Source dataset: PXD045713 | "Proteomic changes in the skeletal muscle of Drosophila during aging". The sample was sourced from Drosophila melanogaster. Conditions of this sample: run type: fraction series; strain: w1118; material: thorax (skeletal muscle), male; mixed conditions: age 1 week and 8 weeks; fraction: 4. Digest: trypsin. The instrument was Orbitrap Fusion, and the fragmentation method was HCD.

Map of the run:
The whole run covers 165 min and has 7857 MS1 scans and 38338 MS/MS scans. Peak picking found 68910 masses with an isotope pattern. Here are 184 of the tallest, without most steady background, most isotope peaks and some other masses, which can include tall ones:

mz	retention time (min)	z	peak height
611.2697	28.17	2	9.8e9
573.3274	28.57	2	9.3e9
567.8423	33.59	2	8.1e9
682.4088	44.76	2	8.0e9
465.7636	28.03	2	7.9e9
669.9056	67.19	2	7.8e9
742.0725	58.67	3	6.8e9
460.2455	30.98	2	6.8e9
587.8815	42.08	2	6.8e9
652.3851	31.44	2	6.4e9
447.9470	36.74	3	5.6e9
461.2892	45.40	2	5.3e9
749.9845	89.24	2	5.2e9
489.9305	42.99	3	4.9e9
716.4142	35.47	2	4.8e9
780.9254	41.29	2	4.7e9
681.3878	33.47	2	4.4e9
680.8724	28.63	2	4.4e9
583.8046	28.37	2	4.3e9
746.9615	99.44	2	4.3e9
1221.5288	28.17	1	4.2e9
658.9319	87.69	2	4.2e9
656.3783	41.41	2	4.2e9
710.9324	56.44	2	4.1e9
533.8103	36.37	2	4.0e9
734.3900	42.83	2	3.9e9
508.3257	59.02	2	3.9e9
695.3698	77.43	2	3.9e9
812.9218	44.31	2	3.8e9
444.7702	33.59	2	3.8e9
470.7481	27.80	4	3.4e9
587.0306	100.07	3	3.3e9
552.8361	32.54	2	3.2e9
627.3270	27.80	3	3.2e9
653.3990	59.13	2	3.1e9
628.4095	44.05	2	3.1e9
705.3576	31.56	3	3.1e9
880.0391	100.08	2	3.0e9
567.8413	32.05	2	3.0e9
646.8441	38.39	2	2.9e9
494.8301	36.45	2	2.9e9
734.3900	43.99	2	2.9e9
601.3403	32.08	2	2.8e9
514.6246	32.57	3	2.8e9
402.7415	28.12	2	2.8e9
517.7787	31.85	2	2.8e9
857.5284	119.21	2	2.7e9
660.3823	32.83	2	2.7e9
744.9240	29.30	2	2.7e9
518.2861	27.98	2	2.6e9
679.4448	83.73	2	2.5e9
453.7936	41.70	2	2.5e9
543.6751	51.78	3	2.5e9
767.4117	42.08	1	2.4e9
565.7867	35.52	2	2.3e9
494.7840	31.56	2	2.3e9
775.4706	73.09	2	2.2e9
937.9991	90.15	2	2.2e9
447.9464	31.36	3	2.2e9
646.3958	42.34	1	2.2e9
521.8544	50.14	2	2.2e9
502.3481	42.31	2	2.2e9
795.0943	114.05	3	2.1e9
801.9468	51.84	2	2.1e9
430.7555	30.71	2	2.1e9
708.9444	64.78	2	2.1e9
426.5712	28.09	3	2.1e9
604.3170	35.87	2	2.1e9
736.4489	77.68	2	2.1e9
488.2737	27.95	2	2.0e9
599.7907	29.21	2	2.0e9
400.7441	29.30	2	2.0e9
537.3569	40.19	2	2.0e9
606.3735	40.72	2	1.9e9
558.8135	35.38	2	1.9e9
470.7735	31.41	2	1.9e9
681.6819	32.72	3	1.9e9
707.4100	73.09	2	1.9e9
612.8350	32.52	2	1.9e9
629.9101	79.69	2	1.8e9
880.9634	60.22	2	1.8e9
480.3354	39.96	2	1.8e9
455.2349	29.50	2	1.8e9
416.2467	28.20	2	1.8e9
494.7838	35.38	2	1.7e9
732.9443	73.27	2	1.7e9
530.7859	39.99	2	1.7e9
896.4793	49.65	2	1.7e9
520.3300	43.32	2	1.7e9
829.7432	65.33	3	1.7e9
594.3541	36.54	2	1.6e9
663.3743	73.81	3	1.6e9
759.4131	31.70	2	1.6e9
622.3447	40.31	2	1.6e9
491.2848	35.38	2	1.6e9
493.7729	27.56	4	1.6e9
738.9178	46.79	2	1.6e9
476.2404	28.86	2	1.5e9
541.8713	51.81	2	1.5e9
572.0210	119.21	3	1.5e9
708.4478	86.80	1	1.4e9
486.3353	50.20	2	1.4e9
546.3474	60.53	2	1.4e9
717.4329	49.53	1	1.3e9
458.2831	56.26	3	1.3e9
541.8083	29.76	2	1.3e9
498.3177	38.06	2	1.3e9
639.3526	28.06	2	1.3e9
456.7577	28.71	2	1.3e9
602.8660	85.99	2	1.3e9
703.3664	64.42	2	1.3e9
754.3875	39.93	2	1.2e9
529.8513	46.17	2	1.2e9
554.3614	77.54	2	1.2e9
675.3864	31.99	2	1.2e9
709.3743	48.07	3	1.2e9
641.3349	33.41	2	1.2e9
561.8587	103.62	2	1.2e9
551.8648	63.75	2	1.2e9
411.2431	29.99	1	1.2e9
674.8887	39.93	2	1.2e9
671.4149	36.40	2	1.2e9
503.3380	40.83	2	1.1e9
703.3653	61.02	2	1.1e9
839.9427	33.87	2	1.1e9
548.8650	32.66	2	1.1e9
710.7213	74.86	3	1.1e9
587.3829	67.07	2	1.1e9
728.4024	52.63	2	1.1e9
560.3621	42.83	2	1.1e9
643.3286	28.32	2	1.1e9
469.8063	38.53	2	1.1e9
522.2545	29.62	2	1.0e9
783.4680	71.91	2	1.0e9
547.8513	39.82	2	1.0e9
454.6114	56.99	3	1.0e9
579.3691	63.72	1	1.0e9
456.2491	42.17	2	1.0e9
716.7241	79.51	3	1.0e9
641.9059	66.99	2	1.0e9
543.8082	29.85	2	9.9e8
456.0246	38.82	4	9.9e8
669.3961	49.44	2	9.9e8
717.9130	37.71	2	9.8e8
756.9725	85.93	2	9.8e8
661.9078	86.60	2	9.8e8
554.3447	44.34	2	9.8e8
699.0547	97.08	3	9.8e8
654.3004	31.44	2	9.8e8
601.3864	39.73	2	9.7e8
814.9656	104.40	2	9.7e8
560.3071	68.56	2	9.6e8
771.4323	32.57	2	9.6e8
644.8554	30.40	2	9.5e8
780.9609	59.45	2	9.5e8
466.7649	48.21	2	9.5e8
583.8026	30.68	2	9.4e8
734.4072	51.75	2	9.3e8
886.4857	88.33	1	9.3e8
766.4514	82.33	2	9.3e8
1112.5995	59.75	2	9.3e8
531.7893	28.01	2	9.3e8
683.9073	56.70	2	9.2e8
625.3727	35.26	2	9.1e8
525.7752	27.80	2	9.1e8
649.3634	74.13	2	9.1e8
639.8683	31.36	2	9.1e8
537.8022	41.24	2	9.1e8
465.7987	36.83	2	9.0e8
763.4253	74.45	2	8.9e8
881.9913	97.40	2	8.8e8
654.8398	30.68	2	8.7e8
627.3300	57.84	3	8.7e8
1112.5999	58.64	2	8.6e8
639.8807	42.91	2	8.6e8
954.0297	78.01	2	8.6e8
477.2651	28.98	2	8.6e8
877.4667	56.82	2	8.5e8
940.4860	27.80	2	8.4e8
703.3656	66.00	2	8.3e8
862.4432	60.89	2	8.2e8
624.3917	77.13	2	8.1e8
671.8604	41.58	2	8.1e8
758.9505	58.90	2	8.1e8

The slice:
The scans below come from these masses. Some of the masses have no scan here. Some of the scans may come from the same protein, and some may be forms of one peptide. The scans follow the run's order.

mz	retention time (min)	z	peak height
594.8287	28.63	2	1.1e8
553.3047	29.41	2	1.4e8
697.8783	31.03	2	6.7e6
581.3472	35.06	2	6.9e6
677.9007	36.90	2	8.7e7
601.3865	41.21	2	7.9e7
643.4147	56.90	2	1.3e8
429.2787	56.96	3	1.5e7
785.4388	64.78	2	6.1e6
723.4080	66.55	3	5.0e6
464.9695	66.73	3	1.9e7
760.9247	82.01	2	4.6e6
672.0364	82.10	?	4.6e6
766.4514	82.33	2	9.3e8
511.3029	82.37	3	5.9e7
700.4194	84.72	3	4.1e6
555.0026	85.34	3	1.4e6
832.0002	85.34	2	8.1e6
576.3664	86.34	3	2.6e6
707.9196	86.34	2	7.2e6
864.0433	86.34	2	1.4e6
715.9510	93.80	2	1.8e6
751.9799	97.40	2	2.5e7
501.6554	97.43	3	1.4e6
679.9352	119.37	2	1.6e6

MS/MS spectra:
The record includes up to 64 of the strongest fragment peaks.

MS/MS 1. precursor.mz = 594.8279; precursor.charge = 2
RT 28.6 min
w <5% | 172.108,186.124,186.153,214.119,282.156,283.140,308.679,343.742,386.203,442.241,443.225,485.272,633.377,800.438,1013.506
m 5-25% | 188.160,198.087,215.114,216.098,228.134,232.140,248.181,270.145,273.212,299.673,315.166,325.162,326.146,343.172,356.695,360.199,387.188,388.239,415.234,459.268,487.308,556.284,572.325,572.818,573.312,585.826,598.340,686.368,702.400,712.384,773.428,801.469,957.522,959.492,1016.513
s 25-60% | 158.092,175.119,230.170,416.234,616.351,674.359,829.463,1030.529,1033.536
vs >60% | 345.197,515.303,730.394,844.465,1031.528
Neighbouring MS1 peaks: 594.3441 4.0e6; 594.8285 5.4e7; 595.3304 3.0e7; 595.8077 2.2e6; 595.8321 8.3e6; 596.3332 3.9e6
Peak identities: [(158.092, "y1-NH3"), (175.119, "y1"), (186.124, "internal NV-CO"), (198.087, "internal TN-H2O"), (214.119, "internal NV"), (215.114, "y2-NH3"), (216.098, "internal TN"), (228.134, "internal VQ"), (230.170, "cleaved tag"), (232.140, "y2"), (315.166, "internal VTN"), (343.172, "y3-NH3"), (345.197, "b1"), (360.199, "y3"), (386.203, "internal AVTN"), (388.239, "a2"), (416.234, "b2"), (442.241, "y4-NH3"), (443.225, "internal TNVQ"), (459.268, "y4"), (487.308, "a3"), (515.303, "b3"), (556.284, "y5-NH3"), (573.312, "y5"), (585.826, "prec-H2O++"), (598.340, "b4-H2O"), (616.351, "b4"), (674.359, "y6"), (702.400, "a5"), (712.384, "b5-H2O"), (730.394, "b5"), (773.428, "y7"), (801.469, "a6"), (829.463, "b6"), (844.465, "y8"), (957.522, "b7")]
Possible peptides:
* (tmt)-DAVTNVQGR (0.99)
From: Putative ferric-chelate reductase 1 homolog (CG8399, Q8MSU3)

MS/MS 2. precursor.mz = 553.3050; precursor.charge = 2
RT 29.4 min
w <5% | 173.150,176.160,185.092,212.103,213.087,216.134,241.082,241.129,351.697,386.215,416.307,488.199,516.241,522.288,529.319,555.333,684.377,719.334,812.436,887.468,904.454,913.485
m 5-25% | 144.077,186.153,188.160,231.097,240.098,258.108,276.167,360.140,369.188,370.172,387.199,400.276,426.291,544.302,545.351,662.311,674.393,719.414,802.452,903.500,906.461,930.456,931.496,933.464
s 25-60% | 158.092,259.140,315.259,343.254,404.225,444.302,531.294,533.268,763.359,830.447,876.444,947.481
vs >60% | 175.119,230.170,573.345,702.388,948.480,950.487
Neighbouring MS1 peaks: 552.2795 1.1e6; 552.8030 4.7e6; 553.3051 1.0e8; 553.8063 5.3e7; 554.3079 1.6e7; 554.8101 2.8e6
Peak identities: [(158.092, "y1-NH3"), (175.119, "y1"), (213.087, "internal TE-H2O"), (230.170, "cleaved tag"), (231.097, "internal TE"), (240.098, "internal EQ-H2O"), (258.108, "internal EQ"), (259.140, "y2-NH3"), (276.167, "y2"), (315.259, "a1"), (343.254, "b1"), (360.140, "internal TEE"), (386.215, "y3-H2O"), (387.199, "y3-NH3"), (404.225, "y3"), (416.307, "a2"), (426.291, "b2-H2O"), (444.302, "b2"), (488.199, "internal TEEQ"), (516.241, "y4-NH3"), (533.268, "y4"), (544.302, "prec-H2O++"), (545.351, "a3"), (555.333, "b3-H2O"), (573.345, "b3"), (662.311, "y5"), (674.393, "a4"), (684.377, "b4-H2O"), (702.388, "b4"), (763.359, "y6"), (802.452, "a5"), (812.436, "b5-H2O"), (830.447, "b5"), (903.500, "a6"), (913.485, "b6-H2O"), (931.496, "b6")]
Possible peptides:
* (tmt)-LTEEQTR (0.95)
From: U6 snRNA-associated Sm-like protein LSm7 (Q1EC09)

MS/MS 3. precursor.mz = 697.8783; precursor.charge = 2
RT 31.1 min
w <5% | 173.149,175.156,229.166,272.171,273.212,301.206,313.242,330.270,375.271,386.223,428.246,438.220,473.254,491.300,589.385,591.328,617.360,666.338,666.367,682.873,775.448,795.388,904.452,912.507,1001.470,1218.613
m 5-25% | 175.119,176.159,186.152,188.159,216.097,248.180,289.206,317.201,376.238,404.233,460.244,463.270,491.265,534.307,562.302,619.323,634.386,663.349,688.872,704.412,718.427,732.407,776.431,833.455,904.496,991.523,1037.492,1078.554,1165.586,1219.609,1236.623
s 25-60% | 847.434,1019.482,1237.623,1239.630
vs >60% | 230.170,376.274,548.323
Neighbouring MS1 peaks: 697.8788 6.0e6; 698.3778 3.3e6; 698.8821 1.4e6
Peak identities: [(216.097, "internal SAG"), (230.170, "cleaved tag"), (289.206, "a1"), (317.201, "b1"), (376.238, "a2"), (376.274, "y1"), (386.223, "b2-H2O"), (404.233, "b2"), (463.270, "a3"), (473.254, "b3-H2O"), (491.265, "b3"), (491.300, "y2"), (534.307, "a4"), (548.323, "y3"), (562.302, "b4"), (591.328, "a5"), (619.323, "b5"), (663.349, "y4"), (688.872, "prec-H2O++"), (704.412, "a6"), (732.407, "b6"), (776.431, "y5"), (833.455, "y6"), (847.434, "b7"), (904.452, "b8"), (904.496, "y7"), (991.523, "y8"), (1001.470, "b9-H2O"), (1019.482, "b9"), (1078.554, "y9")]
Possible peptides:
* (tmt)-SSSAGLDGDK(tmt) (0.99)
From: Probable rRNA-processing protein EBP2 homolog (CG1542, Q9V9Z9)

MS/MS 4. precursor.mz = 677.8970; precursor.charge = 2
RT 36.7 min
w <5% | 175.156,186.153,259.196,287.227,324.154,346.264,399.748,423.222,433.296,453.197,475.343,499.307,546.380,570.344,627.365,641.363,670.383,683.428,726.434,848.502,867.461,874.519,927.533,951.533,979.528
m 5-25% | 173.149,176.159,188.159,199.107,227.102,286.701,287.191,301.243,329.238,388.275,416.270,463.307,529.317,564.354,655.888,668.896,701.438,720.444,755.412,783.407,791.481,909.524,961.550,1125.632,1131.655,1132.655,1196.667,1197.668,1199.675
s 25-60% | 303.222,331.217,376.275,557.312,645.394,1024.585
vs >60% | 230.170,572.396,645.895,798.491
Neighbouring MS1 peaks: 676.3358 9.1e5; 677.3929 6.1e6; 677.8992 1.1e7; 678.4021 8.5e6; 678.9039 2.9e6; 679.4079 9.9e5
Peak identities: [(199.107, "internal PE-CO"), (227.102, "internal PE"), (230.170, "cleaved tag"), (303.222, "a1"), (324.154, "internal PEP"), (331.217, "b1"), (376.275, "y1"), (399.748, "y5++"), (423.222, "internal PEPV"), (453.197, "internal PEPE"), (475.343, "y2"), (529.317, "a3"), (557.312, "b3"), (572.396, "y3"), (668.896, "prec-H2O++"), (683.428, "y4-H2O"), (701.438, "y4"), (755.412, "a5"), (783.407, "b5"), (798.491, "y5"), (909.524, "y6-H2O"), (927.533, "y6"), (951.533, "a7"), (979.528, "b7"), (1024.585, "y7")]
Possible peptides:
* (tmt)-TPEPEPVK(tmt) (0.90)
From: Microtubule-associated protein (tau, A0A6H2EDU2)

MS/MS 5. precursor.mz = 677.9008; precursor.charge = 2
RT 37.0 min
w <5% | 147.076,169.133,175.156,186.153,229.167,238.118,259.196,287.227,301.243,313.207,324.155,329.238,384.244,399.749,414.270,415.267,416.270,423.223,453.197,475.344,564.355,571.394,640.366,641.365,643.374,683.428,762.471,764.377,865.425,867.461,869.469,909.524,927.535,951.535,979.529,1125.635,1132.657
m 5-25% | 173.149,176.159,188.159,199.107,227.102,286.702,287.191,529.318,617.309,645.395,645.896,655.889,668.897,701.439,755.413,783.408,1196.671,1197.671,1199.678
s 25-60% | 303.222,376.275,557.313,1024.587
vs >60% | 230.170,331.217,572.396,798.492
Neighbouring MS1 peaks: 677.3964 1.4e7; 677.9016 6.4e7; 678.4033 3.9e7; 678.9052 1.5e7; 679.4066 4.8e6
Same precursor as scan 4 and at about the same time. The peaks in common include scan 4's y1, y2, y3, y4, y5, y5++, y6 and y7.
Peak identities: [(199.107, "internal PE-CO"), (227.102, "internal PE"), (230.170, "cleaved tag"), (303.222, "a1"), (324.155, "internal PEP"), (331.217, "b1"), (376.275, "y1"), (399.749, "y5++"), (423.223, "internal PEPV"), (453.197, "internal PEPE"), (475.344, "y2"), (529.318, "a3"), (557.313, "b3"), (572.396, "y3"), (668.897, "prec-H2O++"), (683.428, "y4-H2O"), (701.439, "y4"), (755.413, "a5"), (783.408, "b5"), (798.492, "y5"), (909.524, "y6-H2O"), (927.535, "y6"), (951.535, "a7"), (979.529, "b7"), (1024.587, "y7")]
Possible peptides:
* (tmt)-TPEPEPVK(tmt) (0.99)
From: Microtubule-associated protein (tau, A0A6H2EDU2)

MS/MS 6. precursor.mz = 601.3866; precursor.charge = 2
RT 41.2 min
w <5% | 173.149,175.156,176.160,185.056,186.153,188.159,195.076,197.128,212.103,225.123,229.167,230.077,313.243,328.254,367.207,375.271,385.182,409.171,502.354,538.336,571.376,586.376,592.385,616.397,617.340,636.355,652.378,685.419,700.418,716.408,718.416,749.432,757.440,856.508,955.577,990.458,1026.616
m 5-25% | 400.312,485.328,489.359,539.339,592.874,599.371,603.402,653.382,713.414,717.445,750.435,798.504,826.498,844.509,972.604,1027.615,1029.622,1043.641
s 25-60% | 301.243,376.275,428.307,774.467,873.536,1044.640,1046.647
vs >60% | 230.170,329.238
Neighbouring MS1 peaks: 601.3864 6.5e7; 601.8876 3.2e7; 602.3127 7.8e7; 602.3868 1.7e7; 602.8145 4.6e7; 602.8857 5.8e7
Peak identities: [(230.170, "cleaved tag"), (301.243, "a1"), (329.238, "b1"), (376.275, "y1"), (385.182, "internal VGNN"), (400.312, "a2"), (428.307, "b2"), (485.328, "b3"), (489.359, "y2"), (571.376, "a4"), (586.376, "y3-NH3"), (592.385, "prec-H2O++"), (592.874, "prec-NH3++"), (599.371, "b4"), (603.402, "y3"), (685.419, "a5"), (700.418, "y4-NH3"), (713.414, "b5"), (717.445, "y4"), (757.440, "y5-NH3"), (774.467, "y5"), (798.504, "a6"), (826.498, "b6"), (856.508, "y6-NH3"), (873.536, "y6")]
Possible peptides:
* (tmt)-VVGNNLK(tmt) (0.99)
From: Tropomyosin-1, isoforms 33/34 (Tm1, P49455)

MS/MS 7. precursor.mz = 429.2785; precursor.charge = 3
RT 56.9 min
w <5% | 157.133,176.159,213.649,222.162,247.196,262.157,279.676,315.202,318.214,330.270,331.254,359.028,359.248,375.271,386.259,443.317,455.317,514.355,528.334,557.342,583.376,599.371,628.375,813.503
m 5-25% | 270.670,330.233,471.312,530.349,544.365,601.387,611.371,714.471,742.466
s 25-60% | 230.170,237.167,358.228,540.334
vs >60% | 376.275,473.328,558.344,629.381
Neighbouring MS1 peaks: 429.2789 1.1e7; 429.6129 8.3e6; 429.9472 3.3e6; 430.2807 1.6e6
Peak identities: [(230.170, "cleaved tag"), (237.167, "y2++"), (330.233, "a1"), (358.228, "b1"), (359.248, "y1-NH3"), (376.275, "y1"), (443.317, "a2"), (455.317, "y2-H2O"), (471.312, "b2"), (473.328, "y2"), (530.349, "a3"), (540.334, "b3-H2O"), (544.365, "y3"), (558.344, "b3"), (601.387, "a4"), (611.371, "b4-H2O"), (629.381, "b4"), (714.471, "a5"), (742.466, "b5"), (813.503, "b6")]
Possible peptides:
* (tmt)-QLSALAPK(tmt) (0.99)
From: Alpha-mannosidase (LManII, Q8IPB7)

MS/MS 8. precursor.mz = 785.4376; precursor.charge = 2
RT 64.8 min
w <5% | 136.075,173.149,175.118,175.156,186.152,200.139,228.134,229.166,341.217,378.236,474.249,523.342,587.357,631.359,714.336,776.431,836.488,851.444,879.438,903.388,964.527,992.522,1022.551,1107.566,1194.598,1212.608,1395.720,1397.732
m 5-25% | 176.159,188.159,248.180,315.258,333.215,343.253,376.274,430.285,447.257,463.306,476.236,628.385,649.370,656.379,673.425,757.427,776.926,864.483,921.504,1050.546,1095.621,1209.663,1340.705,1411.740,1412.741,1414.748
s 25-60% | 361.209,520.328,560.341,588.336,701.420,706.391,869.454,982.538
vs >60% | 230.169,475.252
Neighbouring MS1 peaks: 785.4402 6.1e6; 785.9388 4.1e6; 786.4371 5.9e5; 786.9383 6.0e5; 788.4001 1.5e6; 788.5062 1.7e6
Peak identities: [(136.075, "immonium Y"), (200.139, "internal NI-CO"), (228.134, "internal NI"), (230.169, "cleaved tag"), (333.215, "a1"), (341.217, "internal NII"), (361.209, "b1"), (376.274, "y1"), (447.257, "a2"), (463.306, "y2"), (475.252, "b2"), (520.328, "y3"), (560.341, "a3"), (588.336, "b3"), (631.359, "y4-H2O"), (649.370, "y4"), (673.425, "a4"), (701.420, "b4"), (706.391, "y5"), (776.431, "prec-H2O++"), (776.926, "prec-NH3++"), (836.488, "a5"), (851.444, "y6-H2O"), (864.483, "b5"), (869.454, "y6"), (921.504, "b6"), (964.527, "y7-H2O"), (982.538, "y7"), (1022.551, "a7"), (1050.546, "b7"), (1095.621, "y8"), (1107.566, "b8"), (1194.598, "b9"), (1209.663, "y9")]
Possible peptides:
* (tmt)-MNIIYGEGSK(tmt) (0.99)
From: Microtubule-associated protein (tau, A0A6H2EDU2)

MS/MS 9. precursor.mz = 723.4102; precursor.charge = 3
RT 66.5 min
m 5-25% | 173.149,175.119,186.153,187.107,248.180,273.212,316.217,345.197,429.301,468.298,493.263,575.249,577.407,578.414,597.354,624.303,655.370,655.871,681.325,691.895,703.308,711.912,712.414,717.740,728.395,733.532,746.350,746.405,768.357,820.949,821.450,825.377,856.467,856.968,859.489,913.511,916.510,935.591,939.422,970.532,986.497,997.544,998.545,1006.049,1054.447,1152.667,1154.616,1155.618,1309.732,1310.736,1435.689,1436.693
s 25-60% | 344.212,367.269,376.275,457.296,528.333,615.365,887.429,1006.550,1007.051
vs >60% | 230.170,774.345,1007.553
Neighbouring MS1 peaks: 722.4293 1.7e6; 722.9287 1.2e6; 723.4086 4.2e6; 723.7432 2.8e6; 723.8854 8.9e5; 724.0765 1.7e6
Peak identities: [(230.170, "cleaved tag"), (316.217, "a1"), (344.212, "b1"), (367.269, "y2++"), (376.275, "y1"), (429.301, "a2"), (457.296, "b2"), (468.298, "y4++"), (528.333, "b3"), (597.354, "b4-H2O"), (615.365, "b4"), (655.370, "y8++"), (655.871, "y8++ isotope"), (711.912, "y9++"), (712.414, "y9++ isotope"), (717.740, "prec-NH3+++"), (728.395, "b5-H2O"), (733.532, "y2"), (746.405, "b5"), (820.949, "y11++"), (821.450, "y11++ isotope"), (856.467, "y12++"), (856.968, "y12++ isotope"), (859.489, "b6"), (916.510, "b7"), (935.591, "y4"), (1309.732, "y8"), (1310.736, "y8 isotope"), (1435.689, "b12"), (1436.693, "b12 isotope")]
Possible peptides:
* (tmt)-NIASMLGTSESDK(tmt)K(tmt) (0.99)
From: Small ribosomal subunit protein mS31 (mRpS31, Q95S88)

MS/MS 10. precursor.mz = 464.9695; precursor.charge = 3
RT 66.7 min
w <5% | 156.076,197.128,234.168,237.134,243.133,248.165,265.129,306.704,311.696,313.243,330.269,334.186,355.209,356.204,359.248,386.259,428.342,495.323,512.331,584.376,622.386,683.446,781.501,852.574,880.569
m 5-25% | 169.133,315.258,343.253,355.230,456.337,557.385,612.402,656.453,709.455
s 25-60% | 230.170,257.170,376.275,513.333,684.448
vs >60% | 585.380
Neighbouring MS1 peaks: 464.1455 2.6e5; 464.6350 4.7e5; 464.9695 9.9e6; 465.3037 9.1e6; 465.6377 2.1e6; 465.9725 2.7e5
Peak identities: [(169.133, "internal VP-CO"), (197.128, "internal VP"), (230.170, "cleaved tag"), (237.134, "internal VH"), (243.133, "internal LE"), (257.170, "y2++"), (306.704, "y3++"), (315.258, "a1"), (334.186, "internal PVH"), (343.253, "b1"), (355.230, "y4++"), (359.248, "y1-NH3"), (376.275, "y1"), (428.342, "a2"), (456.337, "b2"), (495.323, "y2-H2O"), (513.333, "y2"), (557.385, "a3"), (585.380, "b3"), (612.402, "y3"), (656.453, "a4"), (684.448, "b4"), (709.455, "y4"), (781.501, "b5"), (852.574, "a6"), (880.569, "b6")]
Possible peptides:
* (tmt)-ILEVPVHK(tmt) (0.99)
From: Angiotensin-converting enzyme (Ance-4-RA, E1NZB7)

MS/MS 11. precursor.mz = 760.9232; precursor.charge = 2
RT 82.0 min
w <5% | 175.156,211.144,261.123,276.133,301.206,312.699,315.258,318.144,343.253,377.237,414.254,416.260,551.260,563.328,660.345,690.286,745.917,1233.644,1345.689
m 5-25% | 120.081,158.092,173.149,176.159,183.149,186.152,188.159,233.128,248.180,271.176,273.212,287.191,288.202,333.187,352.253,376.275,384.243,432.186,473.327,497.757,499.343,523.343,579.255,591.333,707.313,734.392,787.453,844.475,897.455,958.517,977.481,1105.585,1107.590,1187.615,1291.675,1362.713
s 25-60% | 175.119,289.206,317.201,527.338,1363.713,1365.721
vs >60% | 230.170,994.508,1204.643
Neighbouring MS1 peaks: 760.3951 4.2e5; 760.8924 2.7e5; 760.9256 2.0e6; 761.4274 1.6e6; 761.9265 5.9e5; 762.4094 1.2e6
Peak identities: [(120.081, "immonium F"), (158.092, "y1-NH3"), (175.119, "y1"), (183.149, "internal PL-CO"), (211.144, "internal PL"), (230.170, "cleaved tag"), (233.128, "internal PY-CO"), (261.123, "internal PY"), (271.176, "y2-NH3"), (276.133, "internal FQ"), (288.202, "y2"), (289.206, "a1"), (317.201, "b1"), (318.144, "internal PYG"), (414.254, "b2"), (416.260, "y3"), (432.186, "internal PYGN"), (497.757, "y8++"), (499.343, "a3"), (527.338, "b3"), (563.328, "y4"), (579.255, "internal PYGNF"), (660.345, "y5-NH3"), (707.313, "internal PYGNFQ"), (734.392, "y6"), (787.453, "b5"), (844.475, "b6"), (897.455, "y7"), (958.517, "b7"), (977.481, "y8-NH3"), (994.508, "y8"), (1105.585, "b8"), (1107.590, "y9"), (1187.615, "y10-NH3"), (1204.643, "y10"), (1233.644, "b9")]
Possible peptides:
* (tmt)-SPLPYGNFQLR (0.99)
From: RE11181p (CG18633, Q8SXK9)

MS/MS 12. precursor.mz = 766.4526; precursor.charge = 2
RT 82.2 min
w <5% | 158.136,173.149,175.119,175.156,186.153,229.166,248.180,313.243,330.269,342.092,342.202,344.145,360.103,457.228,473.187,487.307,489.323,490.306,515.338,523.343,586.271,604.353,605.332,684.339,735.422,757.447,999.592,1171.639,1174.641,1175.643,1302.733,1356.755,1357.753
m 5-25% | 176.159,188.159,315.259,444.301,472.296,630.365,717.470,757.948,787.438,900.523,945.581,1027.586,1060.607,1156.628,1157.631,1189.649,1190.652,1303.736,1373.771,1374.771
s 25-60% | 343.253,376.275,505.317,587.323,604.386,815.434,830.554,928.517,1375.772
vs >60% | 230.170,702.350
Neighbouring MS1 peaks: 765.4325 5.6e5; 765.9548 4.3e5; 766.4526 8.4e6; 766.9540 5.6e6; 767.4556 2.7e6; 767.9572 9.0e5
Peak identities: [(230.170, "cleaved tag"), (315.259, "a1"), (342.092, "internal EDD-H2O"), (342.202, "internal DLI"), (343.253, "b1"), (344.145, "internal DDL"), (360.103, "internal EDD"), (376.275, "y1"), (444.301, "a2"), (457.228, "internal DDLI"), (472.296, "b2"), (473.187, "internal EDDL"), (487.307, "y2-H2O"), (505.317, "y2"), (587.323, "b3"), (604.386, "y3"), (684.339, "b4-H2O"), (702.350, "b4"), (717.470, "y4"), (757.447, "prec-H2O++"), (757.948, "prec-H2O++ isotope"), (787.438, "a5"), (815.434, "b5"), (830.554, "y5"), (900.523, "a6"), (928.517, "b6"), (945.581, "y6"), (999.592, "a7"), (1027.586, "b7"), (1060.607, "y7"), (1156.628, "b8"), (1157.631, "b8 isotope"), (1171.639, "y8-H2O"), (1189.649, "y8"), (1190.652, "y8 isotope")]
Possible peptides:
* (tmt)-LEDDLIVEK(tmt) (0.99)
From: Tropomyosin-1, isoforms 33/34 (Tm1, P49455)

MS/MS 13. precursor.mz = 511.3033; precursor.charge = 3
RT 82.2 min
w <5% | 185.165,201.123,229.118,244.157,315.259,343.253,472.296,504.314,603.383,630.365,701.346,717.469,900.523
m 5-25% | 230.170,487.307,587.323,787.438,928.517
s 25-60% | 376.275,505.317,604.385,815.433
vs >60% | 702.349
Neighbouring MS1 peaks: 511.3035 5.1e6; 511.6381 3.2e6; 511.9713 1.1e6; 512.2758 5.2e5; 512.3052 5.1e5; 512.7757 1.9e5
Same neutral mass as scan 12, in a different charge state and at about the same time. Shared peaks include scan 12's b3, b4, b5, b6, y1, y2, y3 and y4.
Peak identities: [(201.123, "internal DL-CO"), (229.118, "internal DL"), (230.170, "cleaved tag"), (244.157, "y2-H2O++"), (315.259, "a1"), (343.253, "b1"), (376.275, "y1"), (472.296, "b2"), (487.307, "y2-H2O"), (505.317, "y2"), (587.323, "b3"), (604.385, "y3"), (702.349, "b4"), (717.469, "y4"), (787.438, "a5"), (815.433, "b5"), (900.523, "a6"), (928.517, "b6")]
Possible peptides:
* (tmt)-LEDDLIVEK(tmt) (0.99)
From: Tropomyosin-1, isoforms 33/34 (Tm1, P49455)

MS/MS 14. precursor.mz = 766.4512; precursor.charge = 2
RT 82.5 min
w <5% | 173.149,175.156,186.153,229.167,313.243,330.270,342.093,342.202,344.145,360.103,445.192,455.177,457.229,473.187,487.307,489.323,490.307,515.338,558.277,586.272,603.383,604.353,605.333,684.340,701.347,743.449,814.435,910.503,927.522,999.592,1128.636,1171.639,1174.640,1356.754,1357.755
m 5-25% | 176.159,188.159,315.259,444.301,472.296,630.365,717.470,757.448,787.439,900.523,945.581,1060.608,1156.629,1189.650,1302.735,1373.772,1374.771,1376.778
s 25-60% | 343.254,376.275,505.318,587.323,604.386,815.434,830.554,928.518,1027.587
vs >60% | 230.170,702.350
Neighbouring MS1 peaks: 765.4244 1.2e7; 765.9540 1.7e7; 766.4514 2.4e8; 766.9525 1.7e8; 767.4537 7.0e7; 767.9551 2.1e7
The same neutral mass as scan 13, in a different charge state and at about the same time. Recurring here: scan 13's b3, b4, b5, b6, y1, y2, y3 and y4.
Peak identities: [(230.170, "cleaved tag"), (315.259, "a1"), (342.093, "internal EDD-H2O"), (342.202, "internal DLI"), (343.254, "b1"), (344.145, "internal DDL"), (360.103, "internal EDD"), (376.275, "y1"), (444.301, "a2"), (457.229, "internal DDLI"), (472.296, "b2"), (473.187, "internal EDDL"), (487.307, "y2-H2O"), (505.318, "y2"), (587.323, "b3"), (604.386, "y3"), (684.340, "b4-H2O"), (702.350, "b4"), (717.470, "y4"), (757.448, "prec-H2O++"), (787.439, "a5"), (815.434, "b5"), (830.554, "y5"), (900.523, "a6"), (910.503, "b6-H2O"), (928.518, "b6"), (945.581, "y6"), (999.592, "a7"), (1027.587, "b7"), (1060.608, "y7"), (1128.636, "a8"), (1156.629, "b8"), (1171.639, "y8-H2O"), (1189.650, "y8")]
Possible peptides:
* (tmt)-LEDDLIVEK(tmt) (0.99)
From: Tropomyosin-1, isoforms 33/34 (Tm1, P49455)

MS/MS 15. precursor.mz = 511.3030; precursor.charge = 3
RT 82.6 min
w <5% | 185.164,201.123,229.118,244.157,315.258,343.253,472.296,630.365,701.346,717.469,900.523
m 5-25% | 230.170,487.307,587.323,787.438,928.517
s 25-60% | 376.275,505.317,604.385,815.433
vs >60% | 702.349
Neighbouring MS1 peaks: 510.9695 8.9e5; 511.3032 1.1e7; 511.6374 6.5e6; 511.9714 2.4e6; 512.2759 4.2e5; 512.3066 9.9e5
The same neutral mass as scan 14, at another charge and at about the same time. The peaks in common include scan 14's b3, b4, b5, b6, y1, y2, y3 and y4.
Peak identities: [(201.123, "internal DL-CO"), (229.118, "internal DL"), (230.170, "cleaved tag"), (244.157, "y2-H2O++"), (315.258, "a1"), (343.253, "b1"), (376.275, "y1"), (472.296, "b2"), (487.307, "y2-H2O"), (505.317, "y2"), (587.323, "b3"), (604.385, "y3"), (702.349, "b4"), (717.469, "y4"), (787.438, "a5"), (815.433, "b5"), (900.523, "a6"), (928.517, "b6")]
Possible peptides:
* (tmt)-LEDDLIVEK(tmt) (0.99)
From: Tropomyosin-1, isoforms 33/34 (Tm1, P49455)

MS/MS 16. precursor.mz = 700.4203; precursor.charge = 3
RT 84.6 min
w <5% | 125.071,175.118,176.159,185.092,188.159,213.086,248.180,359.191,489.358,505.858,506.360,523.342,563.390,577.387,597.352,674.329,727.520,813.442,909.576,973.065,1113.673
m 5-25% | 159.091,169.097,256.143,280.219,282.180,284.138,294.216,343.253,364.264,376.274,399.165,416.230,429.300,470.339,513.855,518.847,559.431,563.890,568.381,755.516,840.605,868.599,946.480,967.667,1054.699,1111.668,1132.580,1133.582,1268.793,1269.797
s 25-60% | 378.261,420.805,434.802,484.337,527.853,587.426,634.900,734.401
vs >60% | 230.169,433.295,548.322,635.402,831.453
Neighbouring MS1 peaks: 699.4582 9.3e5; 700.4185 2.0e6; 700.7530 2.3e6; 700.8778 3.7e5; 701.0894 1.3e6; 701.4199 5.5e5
Peak identities: [(159.091, "immonium W"), (169.097, "internal PA"), (185.092, "internal DP-CO"), (213.086, "internal DP"), (230.169, "cleaved tag"), (256.143, "internal PW-CO"), (282.180, "internal PAI"), (284.138, "internal PW"), (294.216, "b1++"), (359.191, "y4-NH3++"), (376.274, "y1"), (378.261, "b3++"), (399.165, "internal DPW"), (416.230, "y5++"), (433.295, "y2"), (434.802, "b4++"), (484.337, "b5++"), (518.847, "b6-H2O++"), (527.853, "b6++"), (548.322, "y3"), (559.431, "a1"), (568.381, "b7-H2O++"), (577.387, "b7++"), (587.426, "b1"), (634.900, "b8++"), (635.402, "b8++ isotope"), (727.520, "a3"), (734.401, "y4"), (755.516, "b3"), (813.442, "y5-H2O"), (831.453, "y5"), (840.605, "a4"), (868.599, "b4"), (946.480, "y6"), (967.667, "b5"), (1054.699, "b6"), (1132.580, "y8"), (1133.582, "y8 isotope"), (1268.793, "b8"), (1269.797, "b8 isotope")]
Possible peptides:
* (tmt)-K(tmt)PAIVSVDPWDGK(tmt) (0.99)
From: Protein disulfide-isomerase A6 homolog (CaBP1, Q9V438)

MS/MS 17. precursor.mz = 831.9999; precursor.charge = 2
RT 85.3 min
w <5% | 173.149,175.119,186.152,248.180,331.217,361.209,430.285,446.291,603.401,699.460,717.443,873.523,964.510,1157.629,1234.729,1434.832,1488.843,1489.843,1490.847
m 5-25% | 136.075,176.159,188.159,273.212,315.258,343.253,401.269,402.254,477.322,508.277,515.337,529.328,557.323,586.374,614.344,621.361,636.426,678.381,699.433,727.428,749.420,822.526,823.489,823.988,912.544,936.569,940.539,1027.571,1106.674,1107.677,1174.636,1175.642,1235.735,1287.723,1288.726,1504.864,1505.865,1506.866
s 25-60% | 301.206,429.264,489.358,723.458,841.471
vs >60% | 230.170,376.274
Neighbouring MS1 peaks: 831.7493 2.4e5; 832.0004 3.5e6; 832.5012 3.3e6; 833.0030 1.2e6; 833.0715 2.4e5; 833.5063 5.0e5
Peak identities: [(230.170, "cleaved tag"), (273.212, "a1"), (301.206, "b1"), (376.274, "y1"), (401.269, "a2"), (429.264, "b2"), (489.358, "y2"), (529.328, "a3"), (557.323, "b3"), (614.344, "b4"), (636.426, "y3"), (699.433, "a5"), (723.458, "y4"), (727.428, "b5"), (822.526, "y5"), (823.489, "prec-NH3++"), (823.988, "prec-NH3++ isotope"), (841.471, "b6"), (912.544, "a7"), (936.569, "y6"), (940.539, "b7"), (1027.571, "b8"), (1106.674, "y8"), (1107.677, "y8 isotope"), (1174.636, "b9"), (1175.642, "b9 isotope"), (1234.729, "y9"), (1235.735, "y9 isotope"), (1287.723, "b10"), (1288.726, "b10 isotope")]
Possible peptides:
* (tmt)-AQQGINVSFLK(tmt) (0.99)
From: Probable cytochrome P450 311a1 (Cyp311a1, Q9VYQ7)

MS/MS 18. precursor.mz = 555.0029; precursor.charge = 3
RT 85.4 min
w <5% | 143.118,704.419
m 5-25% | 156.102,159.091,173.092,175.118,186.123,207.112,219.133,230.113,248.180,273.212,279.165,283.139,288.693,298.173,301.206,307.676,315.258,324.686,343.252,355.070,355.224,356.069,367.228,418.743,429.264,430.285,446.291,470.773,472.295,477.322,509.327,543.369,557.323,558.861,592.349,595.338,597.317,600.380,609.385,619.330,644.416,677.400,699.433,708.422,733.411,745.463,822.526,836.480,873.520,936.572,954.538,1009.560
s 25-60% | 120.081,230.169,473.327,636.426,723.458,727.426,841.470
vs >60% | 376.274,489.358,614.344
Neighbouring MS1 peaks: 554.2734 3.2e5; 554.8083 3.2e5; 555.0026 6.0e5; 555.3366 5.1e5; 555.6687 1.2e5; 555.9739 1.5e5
The same neutral mass as scan 17, at another charge and at about the same time. Shared peaks include scan 17's b5, b6, y1, y2, y3, y4, y5 and y6.
Peak identities: [(120.081, "immonium F"), (230.169, "cleaved tag"), (273.212, "a1"), (301.206, "b1"), (376.274, "y1"), (429.264, "b2"), (489.358, "y2"), (557.323, "b3"), (597.317, "b4-NH3"), (614.344, "b4"), (636.426, "y3"), (699.433, "a5"), (723.458, "y4"), (727.426, "b5"), (822.526, "y5"), (841.470, "b6"), (936.572, "y6"), (1009.560, "b8-H2O")]
Possible peptides:
* (tmt)-AQQGINVSFLK(tmt) (0.99)
From: Probable cytochrome P450 311a1 (Cyp311a1, Q9VYQ7)

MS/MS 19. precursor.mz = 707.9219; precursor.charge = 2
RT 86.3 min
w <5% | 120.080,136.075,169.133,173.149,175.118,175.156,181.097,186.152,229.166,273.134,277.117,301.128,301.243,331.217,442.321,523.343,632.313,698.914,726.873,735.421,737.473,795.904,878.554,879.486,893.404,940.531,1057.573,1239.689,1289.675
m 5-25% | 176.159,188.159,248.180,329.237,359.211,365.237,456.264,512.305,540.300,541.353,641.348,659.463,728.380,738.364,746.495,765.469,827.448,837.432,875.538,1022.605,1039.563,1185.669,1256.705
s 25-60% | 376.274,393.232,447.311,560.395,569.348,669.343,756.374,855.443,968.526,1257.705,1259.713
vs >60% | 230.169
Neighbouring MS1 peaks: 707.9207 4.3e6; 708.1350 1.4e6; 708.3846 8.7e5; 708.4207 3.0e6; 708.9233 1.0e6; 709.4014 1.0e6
Peak identities: [(120.080, "immonium F"), (136.075, "immonium Y"), (230.169, "cleaved tag"), (277.117, "internal FE"), (365.237, "a1"), (376.274, "y1"), (393.232, "b1"), (447.311, "y2"), (512.305, "a2"), (540.300, "b2"), (560.395, "y3"), (641.348, "a3"), (659.463, "y4"), (669.343, "b3"), (698.914, "prec-H2O++"), (728.380, "a4"), (738.364, "b4-H2O"), (746.495, "y5"), (756.374, "b4"), (827.448, "a5"), (837.432, "b5-H2O"), (855.443, "b5"), (875.538, "y6"), (940.531, "a6"), (968.526, "b6"), (1022.605, "y7"), (1039.563, "b7")]
Possible peptides:
* (tmt)-YFESVLAK(tmt) (0.99)
From: IP12389p (Q29QU0)

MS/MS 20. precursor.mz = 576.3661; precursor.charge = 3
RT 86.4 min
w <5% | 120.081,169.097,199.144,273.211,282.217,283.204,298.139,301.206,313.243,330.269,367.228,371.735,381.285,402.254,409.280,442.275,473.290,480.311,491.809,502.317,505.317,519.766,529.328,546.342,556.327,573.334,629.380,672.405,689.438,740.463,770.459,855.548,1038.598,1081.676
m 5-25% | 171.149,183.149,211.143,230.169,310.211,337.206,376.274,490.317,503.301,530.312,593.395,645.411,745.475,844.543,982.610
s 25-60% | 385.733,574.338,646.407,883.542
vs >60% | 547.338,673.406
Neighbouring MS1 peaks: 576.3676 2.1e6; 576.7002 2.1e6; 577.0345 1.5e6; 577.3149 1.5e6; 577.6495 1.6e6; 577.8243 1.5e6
Peak identities: [(171.149, "internal VV-CO"), (183.149, "internal PI-CO"), (199.144, "internal VV"), (211.143, "internal PI"), (230.169, "cleaved tag"), (273.211, "a1"), (301.206, "b1"), (310.211, "internal VPI"), (376.274, "y1"), (402.254, "b2"), (409.280, "internal VPIV"), (473.290, "y2-NH3"), (490.317, "y2"), (503.301, "b3"), (529.328, "y3-H2O"), (530.312, "y3-NH3"), (546.342, "a4"), (547.338, "y3"), (556.327, "b4-H2O"), (574.338, "b4"), (629.380, "y4-NH3"), (645.411, "a5"), (646.407, "y4"), (673.406, "b5"), (745.475, "y5"), (770.459, "b6"), (844.543, "y6"), (855.548, "a7"), (883.542, "b7"), (982.610, "b8"), (1081.676, "b9")]
Possible peptides:
* (tmt)-ATTAVPIVVVGNK(tmt) (0.99)
From: EG:BACR37P7.8 protein (EG:BACR37P7.8, Q9W5G7)

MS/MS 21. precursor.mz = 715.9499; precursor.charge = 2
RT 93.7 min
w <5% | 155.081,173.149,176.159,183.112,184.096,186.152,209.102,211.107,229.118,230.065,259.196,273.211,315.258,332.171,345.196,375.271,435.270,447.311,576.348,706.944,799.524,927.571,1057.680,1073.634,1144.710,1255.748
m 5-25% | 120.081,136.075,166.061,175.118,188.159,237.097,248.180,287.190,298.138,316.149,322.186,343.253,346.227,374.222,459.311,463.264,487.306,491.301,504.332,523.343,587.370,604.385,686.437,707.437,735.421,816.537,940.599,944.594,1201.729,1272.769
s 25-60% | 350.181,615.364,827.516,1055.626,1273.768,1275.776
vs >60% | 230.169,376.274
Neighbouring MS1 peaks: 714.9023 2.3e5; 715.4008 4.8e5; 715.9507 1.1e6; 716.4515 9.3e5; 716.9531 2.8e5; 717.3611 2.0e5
Peak identities: [(229.118, "internal LD"), (230.169, "cleaved tag"), (259.196, "a1"), (287.190, "b1"), (346.227, "a2"), (374.222, "b2"), (376.274, "y1"), (459.311, "a3"), (487.306, "b3"), (491.301, "y2"), (587.370, "a4"), (604.385, "y3"), (615.364, "b4"), (706.944, "prec-H2O++"), (707.437, "prec-NH3++"), (799.524, "a6"), (816.537, "y5"), (827.516, "b6"), (927.571, "y6-NH3"), (940.599, "b7"), (944.594, "y6"), (1055.626, "b8"), (1057.680, "y7"), (1144.710, "y8")]
Possible peptides:
* (tmt)-GSLQVLLDK(tmt) (0.99)
From: STE20-related kinase adapter protein stlk (Stlk, P83098)

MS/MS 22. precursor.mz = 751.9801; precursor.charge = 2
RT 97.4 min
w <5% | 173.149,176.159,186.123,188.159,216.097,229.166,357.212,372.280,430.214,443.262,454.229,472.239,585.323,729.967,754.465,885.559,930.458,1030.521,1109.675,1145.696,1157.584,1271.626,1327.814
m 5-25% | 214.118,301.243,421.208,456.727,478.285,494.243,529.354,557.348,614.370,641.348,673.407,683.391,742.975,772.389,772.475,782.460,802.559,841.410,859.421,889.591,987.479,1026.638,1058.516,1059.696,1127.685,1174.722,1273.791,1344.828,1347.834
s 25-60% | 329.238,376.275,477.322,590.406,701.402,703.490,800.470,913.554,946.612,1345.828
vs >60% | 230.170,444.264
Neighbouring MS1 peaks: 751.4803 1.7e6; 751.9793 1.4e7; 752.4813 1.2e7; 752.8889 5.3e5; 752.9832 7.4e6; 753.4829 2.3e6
Peak identities: [(230.170, "cleaved tag"), (301.243, "a1"), (329.238, "b1"), (357.212, "internal IGSV"), (376.275, "y1"), (444.264, "b2"), (477.322, "y2"), (529.354, "a3"), (557.348, "b3"), (590.406, "y3"), (614.370, "b4"), (673.407, "a5"), (683.391, "b5-H2O"), (701.402, "b5"), (703.490, "y4"), (742.975, "prec-H2O++"), (772.475, "a6"), (782.460, "b6-H2O"), (800.470, "b6"), (802.559, "y5"), (885.559, "a7"), (889.591, "y6"), (913.554, "b7"), (946.612, "y7"), (1026.638, "b8"), (1059.696, "y8"), (1109.675, "b9-H2O"), (1127.685, "b9"), (1174.722, "y9")]
Possible peptides:
* (tmt)-VDIGSVIITK(tmt) (0.99)
From: Signal recognition particle 54 kDa protein (Srp54k, Q8T3P8)

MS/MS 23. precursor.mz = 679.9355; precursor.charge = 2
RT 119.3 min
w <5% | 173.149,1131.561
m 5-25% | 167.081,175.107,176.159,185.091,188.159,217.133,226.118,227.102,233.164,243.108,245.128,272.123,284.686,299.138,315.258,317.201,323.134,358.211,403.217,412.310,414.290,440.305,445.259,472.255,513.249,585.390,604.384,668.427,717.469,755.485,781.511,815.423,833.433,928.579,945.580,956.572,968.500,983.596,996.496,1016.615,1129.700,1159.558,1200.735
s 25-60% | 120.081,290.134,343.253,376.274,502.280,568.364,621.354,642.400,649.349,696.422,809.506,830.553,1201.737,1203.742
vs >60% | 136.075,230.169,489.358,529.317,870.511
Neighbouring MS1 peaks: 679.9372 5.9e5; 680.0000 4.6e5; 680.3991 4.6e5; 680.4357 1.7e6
Peak identities: [(230.169, "cleaved tag"), (315.258, "a1"), (343.253, "b1"), (376.274, "y1"), (414.290, "b2"), (489.358, "y2"), (529.317, "b3"), (604.384, "y3"), (642.400, "b4"), (717.469, "y4"), (755.485, "b5"), (830.553, "y5"), (870.511, "b6"), (945.580, "y6"), (983.596, "b7"), (1016.615, "y7")]
Possible peptides:
* (tmt)-LADLLDIK(tmt) (0.99)
From: Endoribonuclease Dcr-1 (Dcr-1, Q9VCU9)

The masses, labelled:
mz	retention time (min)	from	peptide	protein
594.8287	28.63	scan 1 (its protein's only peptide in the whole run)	(tmt)-DAVTNVQGR	CG8399 (rests on one peptide)
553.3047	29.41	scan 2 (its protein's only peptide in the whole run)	(tmt)-LTEEQTR	U6 snRNA-associated Sm-like protein LSm7 (Q1EC09) (rests on one peptide)
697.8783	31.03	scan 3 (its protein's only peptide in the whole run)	(tmt)-SSSAGLDGDK(tmt)	CG1542 (rests on one peptide)
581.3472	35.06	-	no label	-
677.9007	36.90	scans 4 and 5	(tmt)-TPEPEPVK(tmt)	tau
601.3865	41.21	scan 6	(tmt)-VVGNNLK(tmt)	Tm1
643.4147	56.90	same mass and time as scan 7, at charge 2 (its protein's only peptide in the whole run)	(tmt)-QLSALAPK(tmt)	LManII (rests on one peptide)
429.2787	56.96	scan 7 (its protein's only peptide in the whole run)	(tmt)-QLSALAPK(tmt)	LManII (rests on one peptide)
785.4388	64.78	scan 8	(tmt)-MNIIYGEGSK(tmt)	tau
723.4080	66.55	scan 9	(tmt)-NIASMLGTSESDK(tmt)K(tmt)	mRpS31
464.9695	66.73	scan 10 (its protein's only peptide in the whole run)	(tmt)-ILEVPVHK(tmt)	Ance-4-RA (rests on one peptide)
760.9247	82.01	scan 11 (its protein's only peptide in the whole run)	(tmt)-SPLPYGNFQLR	RE11181p (Q8SXK9) (rests on one peptide)
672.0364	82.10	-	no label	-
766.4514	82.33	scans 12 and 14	(tmt)-LEDDLIVEK(tmt)	Tm1
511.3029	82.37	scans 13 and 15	(tmt)-LEDDLIVEK(tmt)	Tm1
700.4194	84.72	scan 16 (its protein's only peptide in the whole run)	(tmt)-K(tmt)PAIVSVDPWDGK(tmt)	CaBP1 (rests on one peptide)
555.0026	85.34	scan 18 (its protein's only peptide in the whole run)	(tmt)-AQQGINVSFLK(tmt)	Cyp311a1 (rests on one peptide)
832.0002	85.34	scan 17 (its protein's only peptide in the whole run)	(tmt)-AQQGINVSFLK(tmt)	Cyp311a1 (rests on one peptide)
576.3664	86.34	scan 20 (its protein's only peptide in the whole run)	(tmt)-ATTAVPIVVVGNK(tmt)	EG:BACR37P7.8 (rests on one peptide)
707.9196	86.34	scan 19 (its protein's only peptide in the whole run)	(tmt)-YFESVLAK(tmt)	IP12389p (Q29QU0) (rests on one peptide)
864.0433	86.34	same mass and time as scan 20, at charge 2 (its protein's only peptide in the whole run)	(tmt)-ATTAVPIVVVGNK(tmt)	EG:BACR37P7.8 (rests on one peptide)
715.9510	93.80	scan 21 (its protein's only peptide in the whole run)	(tmt)-GSLQVLLDK(tmt)	Stlk (rests on one peptide)
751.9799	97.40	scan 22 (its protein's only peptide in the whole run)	(tmt)-VDIGSVIITK(tmt)	Srp54k (rests on one peptide)
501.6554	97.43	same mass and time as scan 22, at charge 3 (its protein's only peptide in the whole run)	(tmt)-VDIGSVIITK(tmt)	Srp54k (rests on one peptide)
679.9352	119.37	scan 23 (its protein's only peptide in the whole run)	(tmt)-LADLLDIK(tmt)	Dcr-1 (rests on one peptide)

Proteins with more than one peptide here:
- Scans 4, 5 and 8: 2 peptides of Microtubule-associated protein (tau, A0A6H2EDU2). These scans cover residues 151-158 and 295-304 of its 324 residues.
- Scans 6, 12, 13, 14 and 15: 2 peptides of Tropomyosin-1, isoforms 33/34 (Tm1, P49455). These scans cover residues 199-205 and 256-264 of its 518 residues.